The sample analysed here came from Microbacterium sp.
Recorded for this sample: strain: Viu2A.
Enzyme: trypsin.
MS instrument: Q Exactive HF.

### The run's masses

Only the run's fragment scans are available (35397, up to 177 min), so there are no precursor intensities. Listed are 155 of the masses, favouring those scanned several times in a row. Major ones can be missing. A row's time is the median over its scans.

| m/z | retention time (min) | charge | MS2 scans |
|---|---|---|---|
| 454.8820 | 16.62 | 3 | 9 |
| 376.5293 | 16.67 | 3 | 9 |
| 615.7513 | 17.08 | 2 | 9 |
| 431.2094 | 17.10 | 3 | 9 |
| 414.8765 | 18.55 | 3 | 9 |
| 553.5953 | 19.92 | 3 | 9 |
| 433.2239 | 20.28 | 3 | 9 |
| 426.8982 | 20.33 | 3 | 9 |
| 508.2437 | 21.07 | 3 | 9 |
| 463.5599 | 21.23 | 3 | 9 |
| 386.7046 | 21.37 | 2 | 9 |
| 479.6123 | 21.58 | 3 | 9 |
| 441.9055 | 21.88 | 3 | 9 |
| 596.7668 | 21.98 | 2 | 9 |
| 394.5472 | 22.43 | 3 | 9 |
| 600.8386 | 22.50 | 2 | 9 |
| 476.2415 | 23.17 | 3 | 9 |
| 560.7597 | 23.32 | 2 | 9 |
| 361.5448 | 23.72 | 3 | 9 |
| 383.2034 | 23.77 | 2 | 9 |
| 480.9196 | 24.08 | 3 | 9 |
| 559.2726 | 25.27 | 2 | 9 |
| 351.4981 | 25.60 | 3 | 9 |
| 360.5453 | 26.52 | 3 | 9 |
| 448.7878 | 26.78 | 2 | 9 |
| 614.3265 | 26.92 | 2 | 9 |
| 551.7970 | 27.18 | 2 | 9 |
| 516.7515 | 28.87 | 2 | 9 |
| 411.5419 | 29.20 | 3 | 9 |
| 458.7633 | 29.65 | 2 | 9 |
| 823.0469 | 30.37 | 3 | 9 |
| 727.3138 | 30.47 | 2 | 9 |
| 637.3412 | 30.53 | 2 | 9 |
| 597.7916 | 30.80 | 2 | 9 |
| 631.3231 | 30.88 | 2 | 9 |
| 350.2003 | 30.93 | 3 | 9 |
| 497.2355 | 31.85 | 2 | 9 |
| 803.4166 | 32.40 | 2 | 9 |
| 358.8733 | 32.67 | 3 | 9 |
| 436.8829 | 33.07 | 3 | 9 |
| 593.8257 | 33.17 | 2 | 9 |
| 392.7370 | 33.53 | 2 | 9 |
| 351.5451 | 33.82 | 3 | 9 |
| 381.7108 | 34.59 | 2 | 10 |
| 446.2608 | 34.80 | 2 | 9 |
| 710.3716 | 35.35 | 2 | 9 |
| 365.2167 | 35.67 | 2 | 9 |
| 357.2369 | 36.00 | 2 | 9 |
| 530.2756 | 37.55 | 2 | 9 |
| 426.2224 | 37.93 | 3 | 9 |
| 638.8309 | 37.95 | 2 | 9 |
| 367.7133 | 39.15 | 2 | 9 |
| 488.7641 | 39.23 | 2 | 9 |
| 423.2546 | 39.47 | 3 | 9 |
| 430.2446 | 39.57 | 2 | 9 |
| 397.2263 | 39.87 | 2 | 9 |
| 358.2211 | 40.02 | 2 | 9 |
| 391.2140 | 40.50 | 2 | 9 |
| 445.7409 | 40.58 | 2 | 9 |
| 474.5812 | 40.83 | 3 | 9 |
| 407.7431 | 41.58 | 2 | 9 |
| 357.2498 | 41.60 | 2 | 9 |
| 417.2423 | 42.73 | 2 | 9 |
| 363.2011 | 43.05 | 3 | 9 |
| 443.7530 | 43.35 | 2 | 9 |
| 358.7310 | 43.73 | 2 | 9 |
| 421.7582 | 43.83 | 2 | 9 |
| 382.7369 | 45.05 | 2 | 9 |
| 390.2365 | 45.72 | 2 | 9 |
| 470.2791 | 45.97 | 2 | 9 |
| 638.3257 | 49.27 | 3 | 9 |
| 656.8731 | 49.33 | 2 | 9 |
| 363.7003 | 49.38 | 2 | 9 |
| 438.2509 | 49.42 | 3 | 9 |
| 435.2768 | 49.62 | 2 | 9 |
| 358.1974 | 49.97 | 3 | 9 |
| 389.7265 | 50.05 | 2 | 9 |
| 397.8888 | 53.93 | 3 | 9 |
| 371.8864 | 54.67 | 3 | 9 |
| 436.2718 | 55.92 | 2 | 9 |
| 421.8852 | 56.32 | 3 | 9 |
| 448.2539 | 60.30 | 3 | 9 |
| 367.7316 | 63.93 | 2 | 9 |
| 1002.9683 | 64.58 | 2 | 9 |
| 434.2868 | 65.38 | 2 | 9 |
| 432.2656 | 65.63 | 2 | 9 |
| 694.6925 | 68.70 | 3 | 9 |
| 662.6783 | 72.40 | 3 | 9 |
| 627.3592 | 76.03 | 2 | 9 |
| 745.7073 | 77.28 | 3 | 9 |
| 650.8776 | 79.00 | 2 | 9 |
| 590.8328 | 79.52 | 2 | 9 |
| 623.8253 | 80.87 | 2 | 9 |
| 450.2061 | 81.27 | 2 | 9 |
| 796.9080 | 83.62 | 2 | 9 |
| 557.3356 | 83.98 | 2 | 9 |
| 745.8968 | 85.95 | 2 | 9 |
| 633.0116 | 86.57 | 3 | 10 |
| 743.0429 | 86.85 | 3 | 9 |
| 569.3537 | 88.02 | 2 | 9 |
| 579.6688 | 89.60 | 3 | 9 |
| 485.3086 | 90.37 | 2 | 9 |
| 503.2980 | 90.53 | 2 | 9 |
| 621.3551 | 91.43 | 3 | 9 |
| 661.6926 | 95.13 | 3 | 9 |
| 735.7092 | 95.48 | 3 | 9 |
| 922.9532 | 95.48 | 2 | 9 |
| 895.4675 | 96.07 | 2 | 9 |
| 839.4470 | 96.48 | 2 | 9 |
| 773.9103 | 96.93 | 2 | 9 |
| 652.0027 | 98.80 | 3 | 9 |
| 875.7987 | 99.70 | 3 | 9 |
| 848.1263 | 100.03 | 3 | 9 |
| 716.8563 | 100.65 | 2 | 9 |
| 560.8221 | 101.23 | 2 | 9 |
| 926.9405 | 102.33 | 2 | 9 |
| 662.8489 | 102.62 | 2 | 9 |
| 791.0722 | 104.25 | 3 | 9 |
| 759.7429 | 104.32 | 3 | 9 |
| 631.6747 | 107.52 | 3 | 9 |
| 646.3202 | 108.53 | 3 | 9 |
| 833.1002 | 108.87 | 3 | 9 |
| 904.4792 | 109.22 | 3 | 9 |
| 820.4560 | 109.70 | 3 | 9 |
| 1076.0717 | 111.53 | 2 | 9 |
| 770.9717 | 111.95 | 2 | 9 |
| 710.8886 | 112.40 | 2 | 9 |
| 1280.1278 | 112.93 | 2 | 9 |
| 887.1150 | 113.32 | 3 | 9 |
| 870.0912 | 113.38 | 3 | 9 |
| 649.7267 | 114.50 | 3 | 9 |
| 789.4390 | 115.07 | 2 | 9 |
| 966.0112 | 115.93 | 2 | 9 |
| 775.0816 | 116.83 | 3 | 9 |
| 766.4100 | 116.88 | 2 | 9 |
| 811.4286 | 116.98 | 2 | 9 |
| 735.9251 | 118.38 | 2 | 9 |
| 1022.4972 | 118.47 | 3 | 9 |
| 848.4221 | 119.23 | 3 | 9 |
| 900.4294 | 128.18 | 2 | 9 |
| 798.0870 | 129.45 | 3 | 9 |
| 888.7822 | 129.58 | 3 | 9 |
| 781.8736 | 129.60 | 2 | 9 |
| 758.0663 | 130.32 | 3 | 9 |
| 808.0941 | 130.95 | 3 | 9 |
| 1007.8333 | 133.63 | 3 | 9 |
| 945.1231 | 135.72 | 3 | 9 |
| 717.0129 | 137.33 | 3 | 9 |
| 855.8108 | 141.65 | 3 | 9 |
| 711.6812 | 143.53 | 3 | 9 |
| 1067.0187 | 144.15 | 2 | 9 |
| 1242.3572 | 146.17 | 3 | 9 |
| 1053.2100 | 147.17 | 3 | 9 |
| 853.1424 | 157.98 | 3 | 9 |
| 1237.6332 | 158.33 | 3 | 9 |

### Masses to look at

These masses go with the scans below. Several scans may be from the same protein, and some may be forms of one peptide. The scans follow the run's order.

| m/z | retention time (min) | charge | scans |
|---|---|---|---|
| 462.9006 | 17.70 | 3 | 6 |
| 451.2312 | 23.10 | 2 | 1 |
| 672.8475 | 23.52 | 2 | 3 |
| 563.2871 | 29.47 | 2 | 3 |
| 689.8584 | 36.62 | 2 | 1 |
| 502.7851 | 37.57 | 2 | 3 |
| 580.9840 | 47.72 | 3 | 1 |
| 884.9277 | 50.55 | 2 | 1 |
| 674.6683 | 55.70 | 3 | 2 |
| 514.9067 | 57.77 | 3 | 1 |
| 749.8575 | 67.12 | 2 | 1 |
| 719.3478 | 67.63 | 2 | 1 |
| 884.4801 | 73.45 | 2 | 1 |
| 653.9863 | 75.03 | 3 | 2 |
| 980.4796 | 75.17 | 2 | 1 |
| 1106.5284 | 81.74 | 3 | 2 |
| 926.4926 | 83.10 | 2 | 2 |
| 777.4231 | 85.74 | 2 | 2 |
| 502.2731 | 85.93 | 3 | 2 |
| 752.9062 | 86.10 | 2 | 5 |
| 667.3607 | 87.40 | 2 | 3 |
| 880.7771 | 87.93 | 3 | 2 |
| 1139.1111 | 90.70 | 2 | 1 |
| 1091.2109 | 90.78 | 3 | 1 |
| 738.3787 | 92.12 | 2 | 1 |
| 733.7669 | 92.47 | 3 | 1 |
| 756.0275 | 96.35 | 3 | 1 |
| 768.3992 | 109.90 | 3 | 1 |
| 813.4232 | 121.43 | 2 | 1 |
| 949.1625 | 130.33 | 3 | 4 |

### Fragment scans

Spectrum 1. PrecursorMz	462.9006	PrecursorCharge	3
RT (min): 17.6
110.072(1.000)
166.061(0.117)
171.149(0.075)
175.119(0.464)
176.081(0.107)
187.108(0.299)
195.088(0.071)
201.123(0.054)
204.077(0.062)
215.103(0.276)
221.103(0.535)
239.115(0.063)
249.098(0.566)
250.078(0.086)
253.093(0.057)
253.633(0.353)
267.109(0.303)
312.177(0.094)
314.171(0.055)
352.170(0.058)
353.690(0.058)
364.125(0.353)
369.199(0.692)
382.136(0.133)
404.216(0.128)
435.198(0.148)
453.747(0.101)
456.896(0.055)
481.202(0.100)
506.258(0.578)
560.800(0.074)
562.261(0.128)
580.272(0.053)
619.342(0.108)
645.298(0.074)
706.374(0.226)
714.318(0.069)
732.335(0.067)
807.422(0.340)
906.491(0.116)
Likeliest peptide: EHDVVTSLHGHR
How sure: almost certain
Protein: Glyceraldehyde-3-phosphate dehydrogenase (F6W70_04825, A0AAD3ZZN4, Microbacterium maritypicum)
Interpreted peaks: y(1) = 175.119, y(2) = 312.177, y(3) = 369.199, y(4) = 506.258, y(4)++ = 253.633, y(5) = 619.342, y(6) = 706.374, y(6)++ = 353.690, y(7) = 807.422, y(7)++ = 404.216, y(8) = 906.491, y(8)++ = 453.747, y(10)++ = 560.800, b(2) = 267.109, b(3) = 382.136, b(4) = 481.202, b(5) = 580.272, y(3)-NH3 = 352.170, b(2)-H2O = 249.098, b(3)-H2O = 364.125, b(5)-H2O = 562.261, a(2) = 239.115, p-H2O+++ = 456.896, internal DV-CO = 187.108, internal HG = 195.088, internal VT = 201.123, internal DV = 215.103, internal HD = 253.093, internal DVV = 314.171, imm(H) = 110.072

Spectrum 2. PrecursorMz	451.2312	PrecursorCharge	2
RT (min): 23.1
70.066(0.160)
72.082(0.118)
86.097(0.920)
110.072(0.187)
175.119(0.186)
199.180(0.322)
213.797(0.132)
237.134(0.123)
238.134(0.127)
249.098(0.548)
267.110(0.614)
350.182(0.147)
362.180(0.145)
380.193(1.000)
Likeliest peptide: unidentified

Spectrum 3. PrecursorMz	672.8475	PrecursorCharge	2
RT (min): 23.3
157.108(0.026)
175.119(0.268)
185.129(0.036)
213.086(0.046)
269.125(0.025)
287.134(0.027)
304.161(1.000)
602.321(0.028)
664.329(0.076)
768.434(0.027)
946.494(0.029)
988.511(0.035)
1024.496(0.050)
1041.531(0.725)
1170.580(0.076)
Likeliest peptide: RAEQALVSADER
How sure: highly likely
Protein: Uncharacterized protein (NMQ05_11275, A0ACD4B225, Microbacterium maritypicum)
Interpreted peaks: y(1) = 175.119, y(2) = 304.161, y(9) = 988.511, b(7) = 768.434, b(10) = 1041.531, b(11) = 1170.580, y(1)-H2O = 157.108, y(2)-NH3 = 287.134, b(10)-NH3 = 1024.496, p-NH3++ = 664.329, internal AL = 185.129

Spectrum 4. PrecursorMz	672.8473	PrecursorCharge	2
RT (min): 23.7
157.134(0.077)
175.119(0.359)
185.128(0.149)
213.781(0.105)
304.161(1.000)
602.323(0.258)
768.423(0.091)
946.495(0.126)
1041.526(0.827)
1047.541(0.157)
The same precursor as scan 3 and at about the same time. Recurring here: scan 3's b(7), b(10), y(1) and y(2).
Likeliest peptide: RAEQALVSADER
How sure: highly likely
Protein: Uncharacterized protein (NMQ05_11275, A0ACD4B225, Microbacterium maritypicum)
Interpreted peaks: y(1) = 175.119, y(2) = 304.161, b(7) = 768.423, b(10) = 1041.526, internal AL-CO = 157.134, internal AL = 185.128

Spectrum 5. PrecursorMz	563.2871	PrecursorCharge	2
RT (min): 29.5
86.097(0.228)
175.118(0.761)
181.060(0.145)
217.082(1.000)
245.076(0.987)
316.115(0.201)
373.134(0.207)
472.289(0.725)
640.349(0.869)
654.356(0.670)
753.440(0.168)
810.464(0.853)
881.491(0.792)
Likeliest peptide: DEAGLSQHLR
How sure: almost certain
Protein: Glyceraldehyde-3-phosphate dehydrogenase (F6W70_04825, A0AAD3ZZN4, Microbacterium maritypicum)
Interpreted peaks: y(1) = 175.118, y(5) = 640.349, y(6) = 753.440, y(7) = 810.464, y(8) = 881.491, b(2) = 245.076, b(3) = 316.115, b(4) = 373.134, a(2) = 217.082, imm(L/I) = 86.097

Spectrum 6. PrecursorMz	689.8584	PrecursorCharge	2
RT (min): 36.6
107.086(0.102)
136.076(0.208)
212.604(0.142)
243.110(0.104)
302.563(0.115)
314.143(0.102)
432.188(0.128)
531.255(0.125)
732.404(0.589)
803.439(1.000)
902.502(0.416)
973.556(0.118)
Likeliest peptide: YAGNAVAGAAGTTVR
How sure: highly likely
Protein: Di-and tripeptidase (MLI01_11880, A0A4Y4B8S7, Microbacterium maritypicum)
Interpreted peaks: y(8) = 732.404, y(9) = 803.439, y(10) = 902.502, y(11) = 973.556, internal AGN = 243.110, internal AGNA = 314.143, imm(Y) = 136.076

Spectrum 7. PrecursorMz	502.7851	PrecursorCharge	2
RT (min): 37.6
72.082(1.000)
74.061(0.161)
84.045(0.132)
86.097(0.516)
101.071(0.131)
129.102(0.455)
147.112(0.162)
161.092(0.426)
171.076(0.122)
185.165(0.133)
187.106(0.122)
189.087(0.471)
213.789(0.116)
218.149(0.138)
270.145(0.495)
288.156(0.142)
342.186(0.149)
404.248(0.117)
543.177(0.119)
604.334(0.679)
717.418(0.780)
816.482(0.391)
Likeliest peptide: TSVLAESVAK
How sure: almost certain
Protein: Uncharacterized protein (NMQ05_11275, A0ACD4B225, Microbacterium maritypicum)
Interpreted peaks: y(1) = 147.112, y(2) = 218.149, y(4) = 404.248, y(6) = 604.334, y(7) = 717.418, y(8) = 816.482, b(2) = 189.087, b(3) = 288.156, y(1)-H2O = 129.102, b(2)-H2O = 171.076, b(3)-H2O = 270.145, a(1) = 74.061, a(2) = 161.092, internal SV = 187.106, imm(V) = 72.082, imm(E-H2O) = 84.045, imm(L/I) = 86.097

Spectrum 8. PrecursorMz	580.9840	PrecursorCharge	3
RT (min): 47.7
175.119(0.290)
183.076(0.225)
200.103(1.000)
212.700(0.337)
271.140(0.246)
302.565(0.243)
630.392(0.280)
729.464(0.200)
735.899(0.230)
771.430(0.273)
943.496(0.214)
Likeliest peptide: AQAVALYGDKAVPANPR
How sure: about even
Protein: a variant or close relative of DNA topoisomerase 1 (topA_1, A0A4Y4B4J7, Microbacterium maritypicum), if the peptide is right
Interpreted peaks: y(1) = 175.119, y(14)++ = 735.899, y(15)++ = 771.430, b(2) = 200.103, b(3) = 271.140, b(2)-NH3 = 183.076

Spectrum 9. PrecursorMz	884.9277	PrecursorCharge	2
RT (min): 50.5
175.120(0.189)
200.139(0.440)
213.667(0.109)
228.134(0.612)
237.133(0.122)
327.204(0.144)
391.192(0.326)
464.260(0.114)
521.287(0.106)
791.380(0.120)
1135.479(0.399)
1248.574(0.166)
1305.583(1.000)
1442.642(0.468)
Likeliest peptide: NIVHGINDDTIADTDR
How sure: almost certain
Protein: Glyceraldehyde-3-phosphate dehydrogenase (F6W70_04825, A0AAD3ZZN4, Microbacterium maritypicum)
Interpreted peaks: y(1) = 175.120, y(3) = 391.192, y(7) = 791.380, y(10) = 1135.479, y(11) = 1248.574, y(12) = 1305.583, y(13) = 1442.642, b(2) = 228.134, b(3) = 327.204, b(4) = 464.260, b(5) = 521.287, a(2) = 200.139, internal VH = 237.133

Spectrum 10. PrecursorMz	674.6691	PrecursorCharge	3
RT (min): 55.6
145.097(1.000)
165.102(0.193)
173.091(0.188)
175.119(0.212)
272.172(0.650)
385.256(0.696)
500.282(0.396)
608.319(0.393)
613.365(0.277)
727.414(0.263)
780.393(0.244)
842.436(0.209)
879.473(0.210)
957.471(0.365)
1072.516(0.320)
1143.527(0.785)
Likeliest peptide: TAPRQPEVADDDNLDLPR
How sure: almost certain
Protein: TIGR00730 family Rossman fold protein (PWF71_09855, A0AAJ5V9K5, Microbacterium maritypicum)
Interpreted peaks: y(1) = 175.119, y(2) = 272.172, y(3) = 385.256, y(4) = 500.282, y(5) = 613.365, y(6) = 727.414, y(7) = 842.436, y(8) = 957.471, y(10) = 1143.527, b(2) = 173.091, b(7) = 780.393, b(8) = 879.473, a(2) = 145.097, internal PRQPE = 608.319

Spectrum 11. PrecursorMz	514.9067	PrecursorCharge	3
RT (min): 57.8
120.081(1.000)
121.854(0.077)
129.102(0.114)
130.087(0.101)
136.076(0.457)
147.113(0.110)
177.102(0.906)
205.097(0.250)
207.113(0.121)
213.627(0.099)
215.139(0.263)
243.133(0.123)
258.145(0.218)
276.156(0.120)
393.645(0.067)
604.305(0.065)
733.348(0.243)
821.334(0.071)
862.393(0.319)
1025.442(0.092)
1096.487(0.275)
Likeliest peptide: GFLEAYEEGRDEK
How sure: almost certain
Protein: DNA topoisomerase 1 (topA_1, A0A4Y4B4J7, Microbacterium maritypicum)
Interpreted peaks: y(1) = 147.113, y(2) = 276.156, y(5) = 604.305, y(6) = 733.348, y(7) = 862.393, y(9) = 1096.487, b(2) = 205.097, y(1)-H2O = 129.102, y(1)-NH3 = 130.087, y(2)-H2O = 258.145, a(2) = 177.102, internal LE-CO = 215.139, internal LE = 243.133, imm(F) = 120.081, imm(Y) = 136.076

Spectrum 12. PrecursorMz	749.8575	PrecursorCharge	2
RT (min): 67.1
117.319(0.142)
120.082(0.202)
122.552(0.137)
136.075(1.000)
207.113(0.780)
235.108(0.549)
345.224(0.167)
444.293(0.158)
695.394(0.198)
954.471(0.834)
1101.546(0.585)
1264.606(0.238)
Likeliest peptide: SFYFGSDNHVGLR
How sure: almost certain
Protein: DNA topoisomerase 1 (topA_1, A0A4Y4B4J7, Microbacterium maritypicum)
Interpreted peaks: y(3) = 345.224, y(4) = 444.293, y(6) = 695.394, y(9) = 954.471, y(10) = 1101.546, y(11) = 1264.606, b(2) = 235.108, a(2) = 207.113, imm(F) = 120.082, imm(Y) = 136.075

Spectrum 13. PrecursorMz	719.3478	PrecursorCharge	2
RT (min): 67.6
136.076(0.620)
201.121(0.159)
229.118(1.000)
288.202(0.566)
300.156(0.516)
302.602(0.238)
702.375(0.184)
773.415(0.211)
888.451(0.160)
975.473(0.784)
Likeliest peptide: LDAYSDAAEVDLR
How sure: almost certain
Protein: [acyl-carrier-protein] S-malonyltransferase (MLI01_20040, A0A4Y4B8K9, Microbacterium maritypicum)
Interpreted peaks: y(2) = 288.202, y(6) = 702.375, y(7) = 773.415, y(9) = 975.473, b(2) = 229.118, b(3) = 300.156, a(2) = 201.121, imm(Y) = 136.076

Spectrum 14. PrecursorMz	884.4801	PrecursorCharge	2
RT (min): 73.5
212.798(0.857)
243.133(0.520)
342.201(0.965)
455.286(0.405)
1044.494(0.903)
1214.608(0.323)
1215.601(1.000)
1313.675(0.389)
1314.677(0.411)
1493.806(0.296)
Likeliest peptide: ELVIVGIPGDREVDEK
How sure: highly likely
Protein: Proline--tRNA ligase (proS, A0AAJ5SJN9, Microbacterium maritypicum)
Interpreted peaks: y(9) = 1044.494, y(11) = 1214.608, y(12) = 1313.675, b(2) = 243.133, b(3) = 342.201, b(4) = 455.286, y(12) iso1 = 1314.677

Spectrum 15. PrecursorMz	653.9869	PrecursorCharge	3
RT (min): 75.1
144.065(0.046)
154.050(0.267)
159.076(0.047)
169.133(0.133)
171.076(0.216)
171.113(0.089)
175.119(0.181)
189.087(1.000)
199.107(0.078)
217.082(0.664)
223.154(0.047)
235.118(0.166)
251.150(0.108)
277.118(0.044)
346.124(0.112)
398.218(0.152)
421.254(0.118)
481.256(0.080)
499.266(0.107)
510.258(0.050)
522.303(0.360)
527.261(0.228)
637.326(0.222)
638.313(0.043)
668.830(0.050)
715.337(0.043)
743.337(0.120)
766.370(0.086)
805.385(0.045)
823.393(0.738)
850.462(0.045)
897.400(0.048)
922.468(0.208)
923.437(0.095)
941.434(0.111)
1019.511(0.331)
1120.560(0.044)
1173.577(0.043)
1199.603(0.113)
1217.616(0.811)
Likeliest peptide: SEEFLHPTPVGEDTFVR
How sure: almost certain
Protein: Proline--tRNA ligase (proS, A0AAJ5SJN9, Microbacterium maritypicum)
Interpreted peaks: y(1) = 175.119, y(3) = 421.254, y(4) = 522.303, y(5) = 637.326, y(6) = 766.370, y(7) = 823.393, y(8) = 922.468, y(9) = 1019.511, y(9)++ = 510.258, y(10) = 1120.560, y(11) = 1217.616, b(2) = 217.082, b(3) = 346.124, b(6) = 743.337, b(8) = 941.434, y(7)-H2O = 805.385, y(11)-H2O = 1199.603, y(12)-H2O++ = 668.830, b(8)-H2O = 923.437, a(2) = 189.087, a(6) = 715.337, internal PT-CO = 171.113, internal PT = 199.107, internal LH-CO = 223.154, internal HP = 235.118, internal LH = 251.150, internal EF = 277.118, internal FLH = 398.218, internal EFLH = 527.261

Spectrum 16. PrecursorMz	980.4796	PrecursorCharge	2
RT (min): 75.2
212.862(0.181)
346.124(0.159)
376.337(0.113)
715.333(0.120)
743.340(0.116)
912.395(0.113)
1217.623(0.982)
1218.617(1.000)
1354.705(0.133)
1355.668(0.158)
The same neutral mass as scan 15, in a different charge state and at about the same time. Recurring here: scan 15's b(3), b(6) and y(11).
Likeliest peptide: SEEFLHPTPVGEDTFVR
How sure: about even
Protein: Proline--tRNA ligase (proS, A0AAJ5SJN9, Microbacterium maritypicum), if the peptide is right
Interpreted peaks: y(11) = 1217.623, b(3) = 346.124, b(6) = 743.340, y(11) iso1 = 1218.617

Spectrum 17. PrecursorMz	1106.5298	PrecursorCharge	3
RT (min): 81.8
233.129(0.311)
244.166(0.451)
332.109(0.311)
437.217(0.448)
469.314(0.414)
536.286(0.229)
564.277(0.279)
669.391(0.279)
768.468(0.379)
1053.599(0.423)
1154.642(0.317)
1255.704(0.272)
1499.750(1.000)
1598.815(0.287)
Likeliest peptide: FGPYVQENDPVSEDAAVDETTGEVVEAPKPK
How sure: highly likely
Protein: DNA topoisomerase 1 (topA_1, A0A4Y4B4J7, Microbacterium maritypicum)
Interpreted peaks: y(2) = 244.166, y(4) = 469.314, y(6) = 669.391, y(7) = 768.468, y(10) = 1053.599, y(11) = 1154.642, y(12) = 1255.704, y(14) = 1499.750, y(15) = 1598.815, b(5) = 564.277, a(5) = 536.286, internal SED = 332.109

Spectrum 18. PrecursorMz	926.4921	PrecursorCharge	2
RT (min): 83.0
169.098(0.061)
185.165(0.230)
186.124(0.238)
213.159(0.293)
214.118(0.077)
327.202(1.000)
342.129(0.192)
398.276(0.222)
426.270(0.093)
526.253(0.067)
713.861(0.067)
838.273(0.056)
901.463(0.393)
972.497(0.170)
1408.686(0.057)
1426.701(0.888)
Likeliest peptide: IVNVPEDLAPDELTAQK
How sure: highly likely
Protein: DNA topoisomerase 1 (topA_1, A0A4Y4B4J7, Microbacterium maritypicum)
Interpreted peaks: y(8) = 901.463, y(9) = 972.497, y(13) = 1426.701, y(13)++ = 713.861, b(2) = 213.159, b(3) = 327.202, b(4) = 426.270, y(13)-H2O = 1408.686, a(2) = 185.165, a(4) = 398.276, internal AP = 169.098, internal VN-CO = 186.124, internal VN = 214.118, internal PED = 342.129, internal PEDLA = 526.253

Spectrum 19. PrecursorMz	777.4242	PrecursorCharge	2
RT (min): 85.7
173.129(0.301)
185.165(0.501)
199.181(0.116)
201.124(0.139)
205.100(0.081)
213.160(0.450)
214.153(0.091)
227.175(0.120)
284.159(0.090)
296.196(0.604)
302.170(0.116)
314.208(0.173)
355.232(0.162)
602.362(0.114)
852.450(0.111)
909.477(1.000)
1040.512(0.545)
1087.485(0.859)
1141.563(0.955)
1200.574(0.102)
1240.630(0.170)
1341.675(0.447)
Likeliest peptide: LVTVTMGSYGIGVTR
How sure: almost certain
Protein: Proline--tRNA ligase (proS, A0AAJ5SJN9, Microbacterium maritypicum)
Interpreted peaks: y(6) = 602.362, y(8) = 852.450, y(9) = 909.477, y(10) = 1040.512, y(11) = 1141.563, y(12) = 1240.630, y(13) = 1341.675, b(2) = 213.160, b(3) = 314.208, b(3)-H2O = 296.196, a(2) = 185.165, internal VT-CO = 173.129, internal VT = 201.124, internal TVT-H2O = 284.159, internal TVT = 302.170

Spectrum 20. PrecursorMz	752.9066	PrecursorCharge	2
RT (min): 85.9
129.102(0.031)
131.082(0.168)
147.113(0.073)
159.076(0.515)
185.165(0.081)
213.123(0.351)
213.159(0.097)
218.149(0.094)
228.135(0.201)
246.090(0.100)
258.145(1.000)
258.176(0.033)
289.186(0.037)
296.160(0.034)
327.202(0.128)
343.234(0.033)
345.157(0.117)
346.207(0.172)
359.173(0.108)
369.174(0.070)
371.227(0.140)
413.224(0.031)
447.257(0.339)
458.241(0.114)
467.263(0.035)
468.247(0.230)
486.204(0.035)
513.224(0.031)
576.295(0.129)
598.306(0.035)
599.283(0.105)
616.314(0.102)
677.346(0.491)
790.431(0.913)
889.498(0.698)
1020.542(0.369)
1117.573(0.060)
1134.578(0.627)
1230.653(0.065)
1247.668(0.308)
Likeliest peptide: SAVLNMVITETGAAK
How sure: almost certain
Protein: Glyceraldehyde-3-phosphate dehydrogenase (F6W70_04825, A0AAD3ZZN4, Microbacterium maritypicum)
Interpreted peaks: y(1) = 147.113, y(2) = 218.149, y(3) = 289.186, y(4) = 346.207, y(5) = 447.257, y(6) = 576.295, y(7) = 677.346, y(8) = 790.431, y(9) = 889.498, y(10) = 1020.542, y(11) = 1134.578, y(12) = 1247.668, b(2) = 159.076, b(3) = 258.145, b(4) = 371.227, b(6) = 616.314, y(1)-H2O = 129.102, y(12)-NH3 = 1230.653, b(5)-H2O = 467.263, b(5)-NH3 = 468.247, b(6)-H2O = 598.306, b(6)-NH3 = 599.283, a(2) = 131.082, a(4) = 343.234, internal VL-CO = 185.165, internal VL = 213.159, internal LN = 228.135, internal NM = 246.090, internal VLN = 327.202, internal NMV = 345.157, internal LNM = 359.173, internal VLNM = 458.241

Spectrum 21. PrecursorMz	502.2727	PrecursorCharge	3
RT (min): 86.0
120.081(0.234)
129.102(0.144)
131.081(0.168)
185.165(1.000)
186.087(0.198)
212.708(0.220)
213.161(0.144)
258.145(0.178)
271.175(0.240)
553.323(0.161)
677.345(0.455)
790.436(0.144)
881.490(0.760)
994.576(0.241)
The same neutral mass as scan 20, in a different charge state and at about the same time. The peaks in common include scan 20's b(3), y(7) and y(8).
Likeliest peptide: SAVLNMVITETGAAK
How sure: about even
Protein: Glyceraldehyde-3-phosphate dehydrogenase (F6W70_04825, A0AAD3ZZN4, Microbacterium maritypicum), if the peptide is right
Interpreted peaks: y(7) = 677.345, y(8) = 790.436, b(3) = 258.145, y(1)-H2O = 129.102, y(3)-H2O = 271.175, a(2) = 131.081

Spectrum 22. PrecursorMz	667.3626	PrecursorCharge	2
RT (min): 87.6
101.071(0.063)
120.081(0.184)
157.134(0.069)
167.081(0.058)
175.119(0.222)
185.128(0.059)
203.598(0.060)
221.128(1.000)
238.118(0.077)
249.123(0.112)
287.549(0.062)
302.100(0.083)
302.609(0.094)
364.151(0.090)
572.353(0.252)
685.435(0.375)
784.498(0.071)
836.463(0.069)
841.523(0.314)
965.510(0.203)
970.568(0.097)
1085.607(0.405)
Likeliest peptide: TFDEGVIGLVQR
How sure: almost certain
Protein: DtxR family transcriptional regulator (F6W70_04060, A0A4Y4B1N6, Microbacterium maritypicum)
Interpreted peaks: y(1) = 175.119, y(5) = 572.353, y(6) = 685.435, y(7) = 784.498, y(8) = 841.523, y(9) = 970.568, b(2) = 249.123, b(3) = 364.151, a(2) = 221.128, internal DEG = 302.100, imm(Q) = 101.071, imm(F) = 120.081

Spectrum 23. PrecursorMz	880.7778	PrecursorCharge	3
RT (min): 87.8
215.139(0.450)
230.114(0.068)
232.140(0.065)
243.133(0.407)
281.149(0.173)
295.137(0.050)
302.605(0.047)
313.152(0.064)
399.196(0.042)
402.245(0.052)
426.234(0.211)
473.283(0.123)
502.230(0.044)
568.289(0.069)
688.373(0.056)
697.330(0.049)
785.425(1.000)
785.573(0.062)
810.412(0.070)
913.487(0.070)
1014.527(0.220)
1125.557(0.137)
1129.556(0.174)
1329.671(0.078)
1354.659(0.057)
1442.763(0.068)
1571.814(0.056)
Likeliest peptide: LEAGMPLYGHELSLDTQPSQAGLGR
How sure: almost certain
Protein: Aminomethyltransferase (gcvT, A0A4Y4B4X4, Microbacterium maritypicum)
Interpreted peaks: y(2) = 232.140, y(4) = 402.245, y(5) = 473.283, y(7) = 688.373, y(8) = 785.425, y(9) = 913.487, y(10) = 1014.527, y(11) = 1129.556, y(13) = 1329.671, y(14) = 1442.763, y(15) = 1571.814, b(2) = 243.133, b(5) = 502.230, a(2) = 215.139, internal TQ = 230.114, internal QPS-H2O = 295.137, internal QPS = 313.152, internal PLYGH = 568.289, internal PLYGHE = 697.330

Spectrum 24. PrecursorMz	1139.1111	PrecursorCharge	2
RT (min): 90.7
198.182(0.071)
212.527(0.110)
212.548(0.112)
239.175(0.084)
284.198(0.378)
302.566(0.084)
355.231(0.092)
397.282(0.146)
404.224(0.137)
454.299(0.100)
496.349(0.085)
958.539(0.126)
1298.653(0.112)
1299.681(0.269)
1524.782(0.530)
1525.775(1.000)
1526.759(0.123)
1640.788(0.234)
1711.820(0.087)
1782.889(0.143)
Likeliest peptide: LAVLVAADPEPQDQVVEVAGTR
How sure: highly likely
Protein: Fe-S cluster assembly protein HesB (NMQ05_11975, A0ACD4B2H7, Microbacterium maritypicum)
Interpreted peaks: y(4) = 404.224, y(9) = 958.539, y(12) = 1298.653, y(14) = 1524.782, b(3) = 284.198, b(4) = 397.282, b(5) = 496.349

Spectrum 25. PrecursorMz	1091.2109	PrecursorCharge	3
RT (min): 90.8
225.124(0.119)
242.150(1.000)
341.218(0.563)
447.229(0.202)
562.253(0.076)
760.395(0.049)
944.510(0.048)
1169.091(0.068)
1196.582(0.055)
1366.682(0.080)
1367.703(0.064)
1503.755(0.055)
Likeliest peptide: IQVIYSDDPATIDYTAHGIHDAIVVDNTGR as its M+2 isotope
How sure: highly likely
Protein: Glyceraldehyde-3-phosphate dehydrogenase (F6W70_04825, A0AAD3ZZN4, Microbacterium maritypicum)
Interpreted peaks: y(4) = 447.229, y(5) = 562.253, y(7) = 760.395, y(9) = 944.510, y(11) = 1196.582, y(13) = 1366.682, y(14) = 1503.755, b(2) = 242.150, b(3) = 341.218, b(2)-NH3 = 225.124

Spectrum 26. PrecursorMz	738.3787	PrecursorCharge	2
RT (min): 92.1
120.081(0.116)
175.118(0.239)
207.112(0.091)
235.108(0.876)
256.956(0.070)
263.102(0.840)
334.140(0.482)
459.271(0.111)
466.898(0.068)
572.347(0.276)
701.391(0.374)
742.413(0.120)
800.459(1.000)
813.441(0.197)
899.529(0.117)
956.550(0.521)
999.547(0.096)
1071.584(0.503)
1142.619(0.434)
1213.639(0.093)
Likeliest peptide: DFAADGVVEIANVR
How sure: almost certain
Protein: Proline--tRNA ligase (proS, A0AAJ5SJN9, Microbacterium maritypicum)
Interpreted peaks: y(1) = 175.118, y(4) = 459.271, y(5) = 572.347, y(6) = 701.391, y(7) = 800.459, y(8) = 899.529, y(9) = 956.550, y(10) = 1071.584, y(11) = 1142.619, y(12) = 1213.639, b(2) = 263.102, b(3) = 334.140, a(2) = 235.108, imm(F) = 120.081

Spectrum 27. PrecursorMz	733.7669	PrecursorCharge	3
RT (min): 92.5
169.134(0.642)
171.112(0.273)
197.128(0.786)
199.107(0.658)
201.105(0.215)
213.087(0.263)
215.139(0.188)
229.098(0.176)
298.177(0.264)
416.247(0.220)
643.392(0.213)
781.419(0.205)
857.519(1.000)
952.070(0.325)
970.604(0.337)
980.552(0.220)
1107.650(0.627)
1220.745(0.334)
Likeliest peptide: VPTPDVSLAVLHLTIARPATK
How sure: highly likely
Protein: Glyceraldehyde-3-phosphate dehydrogenase (F6W70_04825, A0AAD3ZZN4, Microbacterium maritypicum)
Interpreted peaks: y(4) = 416.247, y(6) = 643.392, y(8) = 857.519, y(9) = 970.604, y(10) = 1107.650, y(11) = 1220.745, b(2) = 197.128, b(3) = 298.177, a(2) = 169.134, internal AV = 171.112, internal PT = 199.107, internal PD = 213.087, internal LT = 215.139

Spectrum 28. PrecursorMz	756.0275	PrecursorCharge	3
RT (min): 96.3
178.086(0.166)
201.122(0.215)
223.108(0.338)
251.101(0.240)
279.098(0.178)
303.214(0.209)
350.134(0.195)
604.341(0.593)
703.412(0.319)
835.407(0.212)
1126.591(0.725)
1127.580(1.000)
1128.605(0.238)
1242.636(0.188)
Likeliest peptide: YSIDIDNGFDPYYVVSDRK
How sure: highly likely
Protein: DNA topoisomerase 1 (topA_1, A0A4Y4B4J7, Microbacterium maritypicum)
Interpreted peaks: y(2) = 303.214, y(5) = 604.341, y(6) = 703.412, y(9) = 1126.591, b(2) = 251.101, a(2) = 223.108, internal SI = 201.122

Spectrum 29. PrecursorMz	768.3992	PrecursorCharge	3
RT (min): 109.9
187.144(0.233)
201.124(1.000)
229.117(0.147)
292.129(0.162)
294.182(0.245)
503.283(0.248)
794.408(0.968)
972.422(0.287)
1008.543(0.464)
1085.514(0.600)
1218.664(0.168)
Likeliest peptide: DLYSSYKDLPLTIYQIQDK
How sure: highly likely
Protein: Proline--tRNA ligase (proS, A0AAJ5SJN9, Microbacterium maritypicum)
Interpreted peaks: y(4) = 503.283, y(6) = 794.408, y(8) = 1008.543, y(10) = 1218.664, b(2) = 229.117, b(8) = 972.422, b(9) = 1085.514, a(2) = 201.124, internal YQ = 292.129

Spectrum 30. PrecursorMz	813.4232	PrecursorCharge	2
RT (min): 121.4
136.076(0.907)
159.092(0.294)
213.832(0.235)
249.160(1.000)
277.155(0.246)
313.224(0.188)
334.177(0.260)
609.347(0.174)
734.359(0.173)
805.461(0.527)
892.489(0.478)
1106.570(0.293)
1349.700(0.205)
Likeliest peptide: LYGWDVSPVLWYK
How sure: almost certain
Protein: DNA topoisomerase 1 (topA_1, A0A4Y4B4J7, Microbacterium maritypicum)
Interpreted peaks: y(4) = 609.347, y(6) = 805.461, y(7) = 892.489, y(9) = 1106.570, y(11) = 1349.700, b(2) = 277.155, b(3) = 334.177, b(6) = 734.359, a(2) = 249.160, imm(Y) = 136.076, imm(W) = 159.092

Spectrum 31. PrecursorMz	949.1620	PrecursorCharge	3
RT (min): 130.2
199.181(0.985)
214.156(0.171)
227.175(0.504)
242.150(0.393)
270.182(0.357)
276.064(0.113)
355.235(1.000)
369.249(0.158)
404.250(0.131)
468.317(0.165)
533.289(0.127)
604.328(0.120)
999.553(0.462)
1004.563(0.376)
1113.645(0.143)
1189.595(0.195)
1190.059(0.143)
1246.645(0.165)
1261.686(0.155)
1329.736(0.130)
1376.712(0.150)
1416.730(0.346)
Likeliest peptide: ILQLC(cam)DWAQDLLDEKTSVLAESVAK
How sure: highly likely
Protein: Uncharacterized protein (NMQ05_11275, A0ACD4B225, Microbacterium maritypicum)
Interpreted peaks: y(4) = 404.250, y(5) = 533.289, y(6) = 604.328, y(10) = 1004.563, y(12) = 1261.686, y(13) = 1376.712, y(21)++ = 1189.595, b(2) = 227.175, b(3) = 355.235, b(4) = 468.317, a(2) = 199.181, internal LQ-CO = 214.156, internal LQ = 242.150, internal C(cam)D = 276.064

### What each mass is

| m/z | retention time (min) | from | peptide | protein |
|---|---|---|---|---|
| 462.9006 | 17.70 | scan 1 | EHDVVTSLHGHR | Glyceraldehyde-3-phosphate dehydrogenase (A0AAD3ZZN4) |
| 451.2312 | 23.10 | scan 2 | not assigned | - |
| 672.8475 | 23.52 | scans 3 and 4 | RAEQALVSADER | Uncharacterized protein (A0ACD4B225) |
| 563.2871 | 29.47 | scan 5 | DEAGLSQHLR | Glyceraldehyde-3-phosphate dehydrogenase (A0AAD3ZZN4) |
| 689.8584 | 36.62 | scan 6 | YAGNAVAGAAGTTVR | Di-and tripeptidase (A0A4Y4B8S7) |
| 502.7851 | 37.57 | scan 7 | TSVLAESVAK | Uncharacterized protein (A0ACD4B225) |
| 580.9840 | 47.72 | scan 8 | AQAVALYGDKAVPANPR (uncertain) | a variant or close relative of DNA topoisomerase 1 (A0A4Y4B4J7), if the peptide is right |
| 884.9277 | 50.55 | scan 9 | NIVHGINDDTIADTDR | Glyceraldehyde-3-phosphate dehydrogenase (A0AAD3ZZN4) |
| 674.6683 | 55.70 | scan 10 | TAPRQPEVADDDNLDLPR | TIGR00730 family Rossman fold protein (A0AAJ5V9K5) |
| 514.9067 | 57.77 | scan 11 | GFLEAYEEGRDEK | DNA topoisomerase 1 (A0A4Y4B4J7) |
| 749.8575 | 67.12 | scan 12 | SFYFGSDNHVGLR | DNA topoisomerase 1 (A0A4Y4B4J7) |
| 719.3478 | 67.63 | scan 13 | LDAYSDAAEVDLR | [acyl-carrier-protein] S-malonyltransferase (A0A4Y4B8K9) |
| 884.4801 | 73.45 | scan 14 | ELVIVGIPGDREVDEK | proS |
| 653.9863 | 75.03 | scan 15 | SEEFLHPTPVGEDTFVR | proS |
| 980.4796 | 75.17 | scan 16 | SEEFLHPTPVGEDTFVR (uncertain) | proS, if the peptide is right |
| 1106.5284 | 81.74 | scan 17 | FGPYVQENDPVSEDAAVDETTGEVVEAPKPK | DNA topoisomerase 1 (A0A4Y4B4J7) |
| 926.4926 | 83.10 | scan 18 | IVNVPEDLAPDELTAQK | DNA topoisomerase 1 (A0A4Y4B4J7) |
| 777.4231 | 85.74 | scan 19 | LVTVTMGSYGIGVTR | proS |
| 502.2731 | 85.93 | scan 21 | SAVLNMVITETGAAK (uncertain) | Glyceraldehyde-3-phosphate dehydrogenase (A0AAD3ZZN4), if the peptide is right |
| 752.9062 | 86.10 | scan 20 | SAVLNMVITETGAAK | Glyceraldehyde-3-phosphate dehydrogenase (A0AAD3ZZN4) |
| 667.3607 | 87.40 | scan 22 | TFDEGVIGLVQR | DtxR family transcriptional regulator (A0A4Y4B1N6) |
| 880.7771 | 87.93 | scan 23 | LEAGMPLYGHELSLDTQPSQAGLGR | gcvT |
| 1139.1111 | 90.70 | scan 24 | LAVLVAADPEPQDQVVEVAGTR | Fe-S cluster assembly protein HesB (A0ACD4B2H7) |
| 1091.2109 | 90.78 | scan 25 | IQVIYSDDPATIDYTAHGIHDAIVVDNTGR as its M+2 isotope | Glyceraldehyde-3-phosphate dehydrogenase (A0AAD3ZZN4) |
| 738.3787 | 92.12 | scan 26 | DFAADGVVEIANVR | proS |
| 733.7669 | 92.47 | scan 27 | VPTPDVSLAVLHLTIARPATK | Glyceraldehyde-3-phosphate dehydrogenase (A0AAD3ZZN4) |
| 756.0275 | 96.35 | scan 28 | YSIDIDNGFDPYYVVSDRK | DNA topoisomerase 1 (A0A4Y4B4J7) |
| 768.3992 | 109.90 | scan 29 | DLYSSYKDLPLTIYQIQDK | proS |
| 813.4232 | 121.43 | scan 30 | LYGWDVSPVLWYK | DNA topoisomerase 1 (A0A4Y4B4J7) |
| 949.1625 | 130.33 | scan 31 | ILQLC(cam)DWAQDLLDEKTSVLAESVAK | Uncharacterized protein (A0ACD4B225) |

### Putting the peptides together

- Scans 1, 5, 9, 20, 25 and 27: 6 peptides of Glyceraldehyde-3-phosphate dehydrogenase (F6W70_04825, A0AAD3ZZN4, Microbacterium maritypicum). These scans cover residues 31-42, 203-232, 235-244, 263-278, 333-347 and 367-387 of its 482 residues. Scan 21 may belong here too.
- Scans 3, 4, 7 and 31: 3 peptides of Uncharacterized protein (NMQ05_11275, A0ACD4B225, Microbacterium maritypicum). These scans cover residues 25-36 and 98-122 of its 442 residues.
- Scans 11, 12, 17, 18, 28 and 30: 6 peptides of DNA topoisomerase 1 (topA_1, A0A4Y4B4J7, Microbacterium maritypicum). These scans cover residues 56-74, 158-170, 440-452, 580-592, 640-656 and 688-718 of its 953 residues. Scan 8 may belong here too.
- Scans 14, 15, 19, 26 and 29: 5 peptides of Proline--tRNA ligase (proS, A0AAJ5SJN9, Microbacterium maritypicum). These scans cover residues 122-140, 209-225, 300-315, 396-409 and 454-468 of its 585 residues. Scan 16 may belong here too.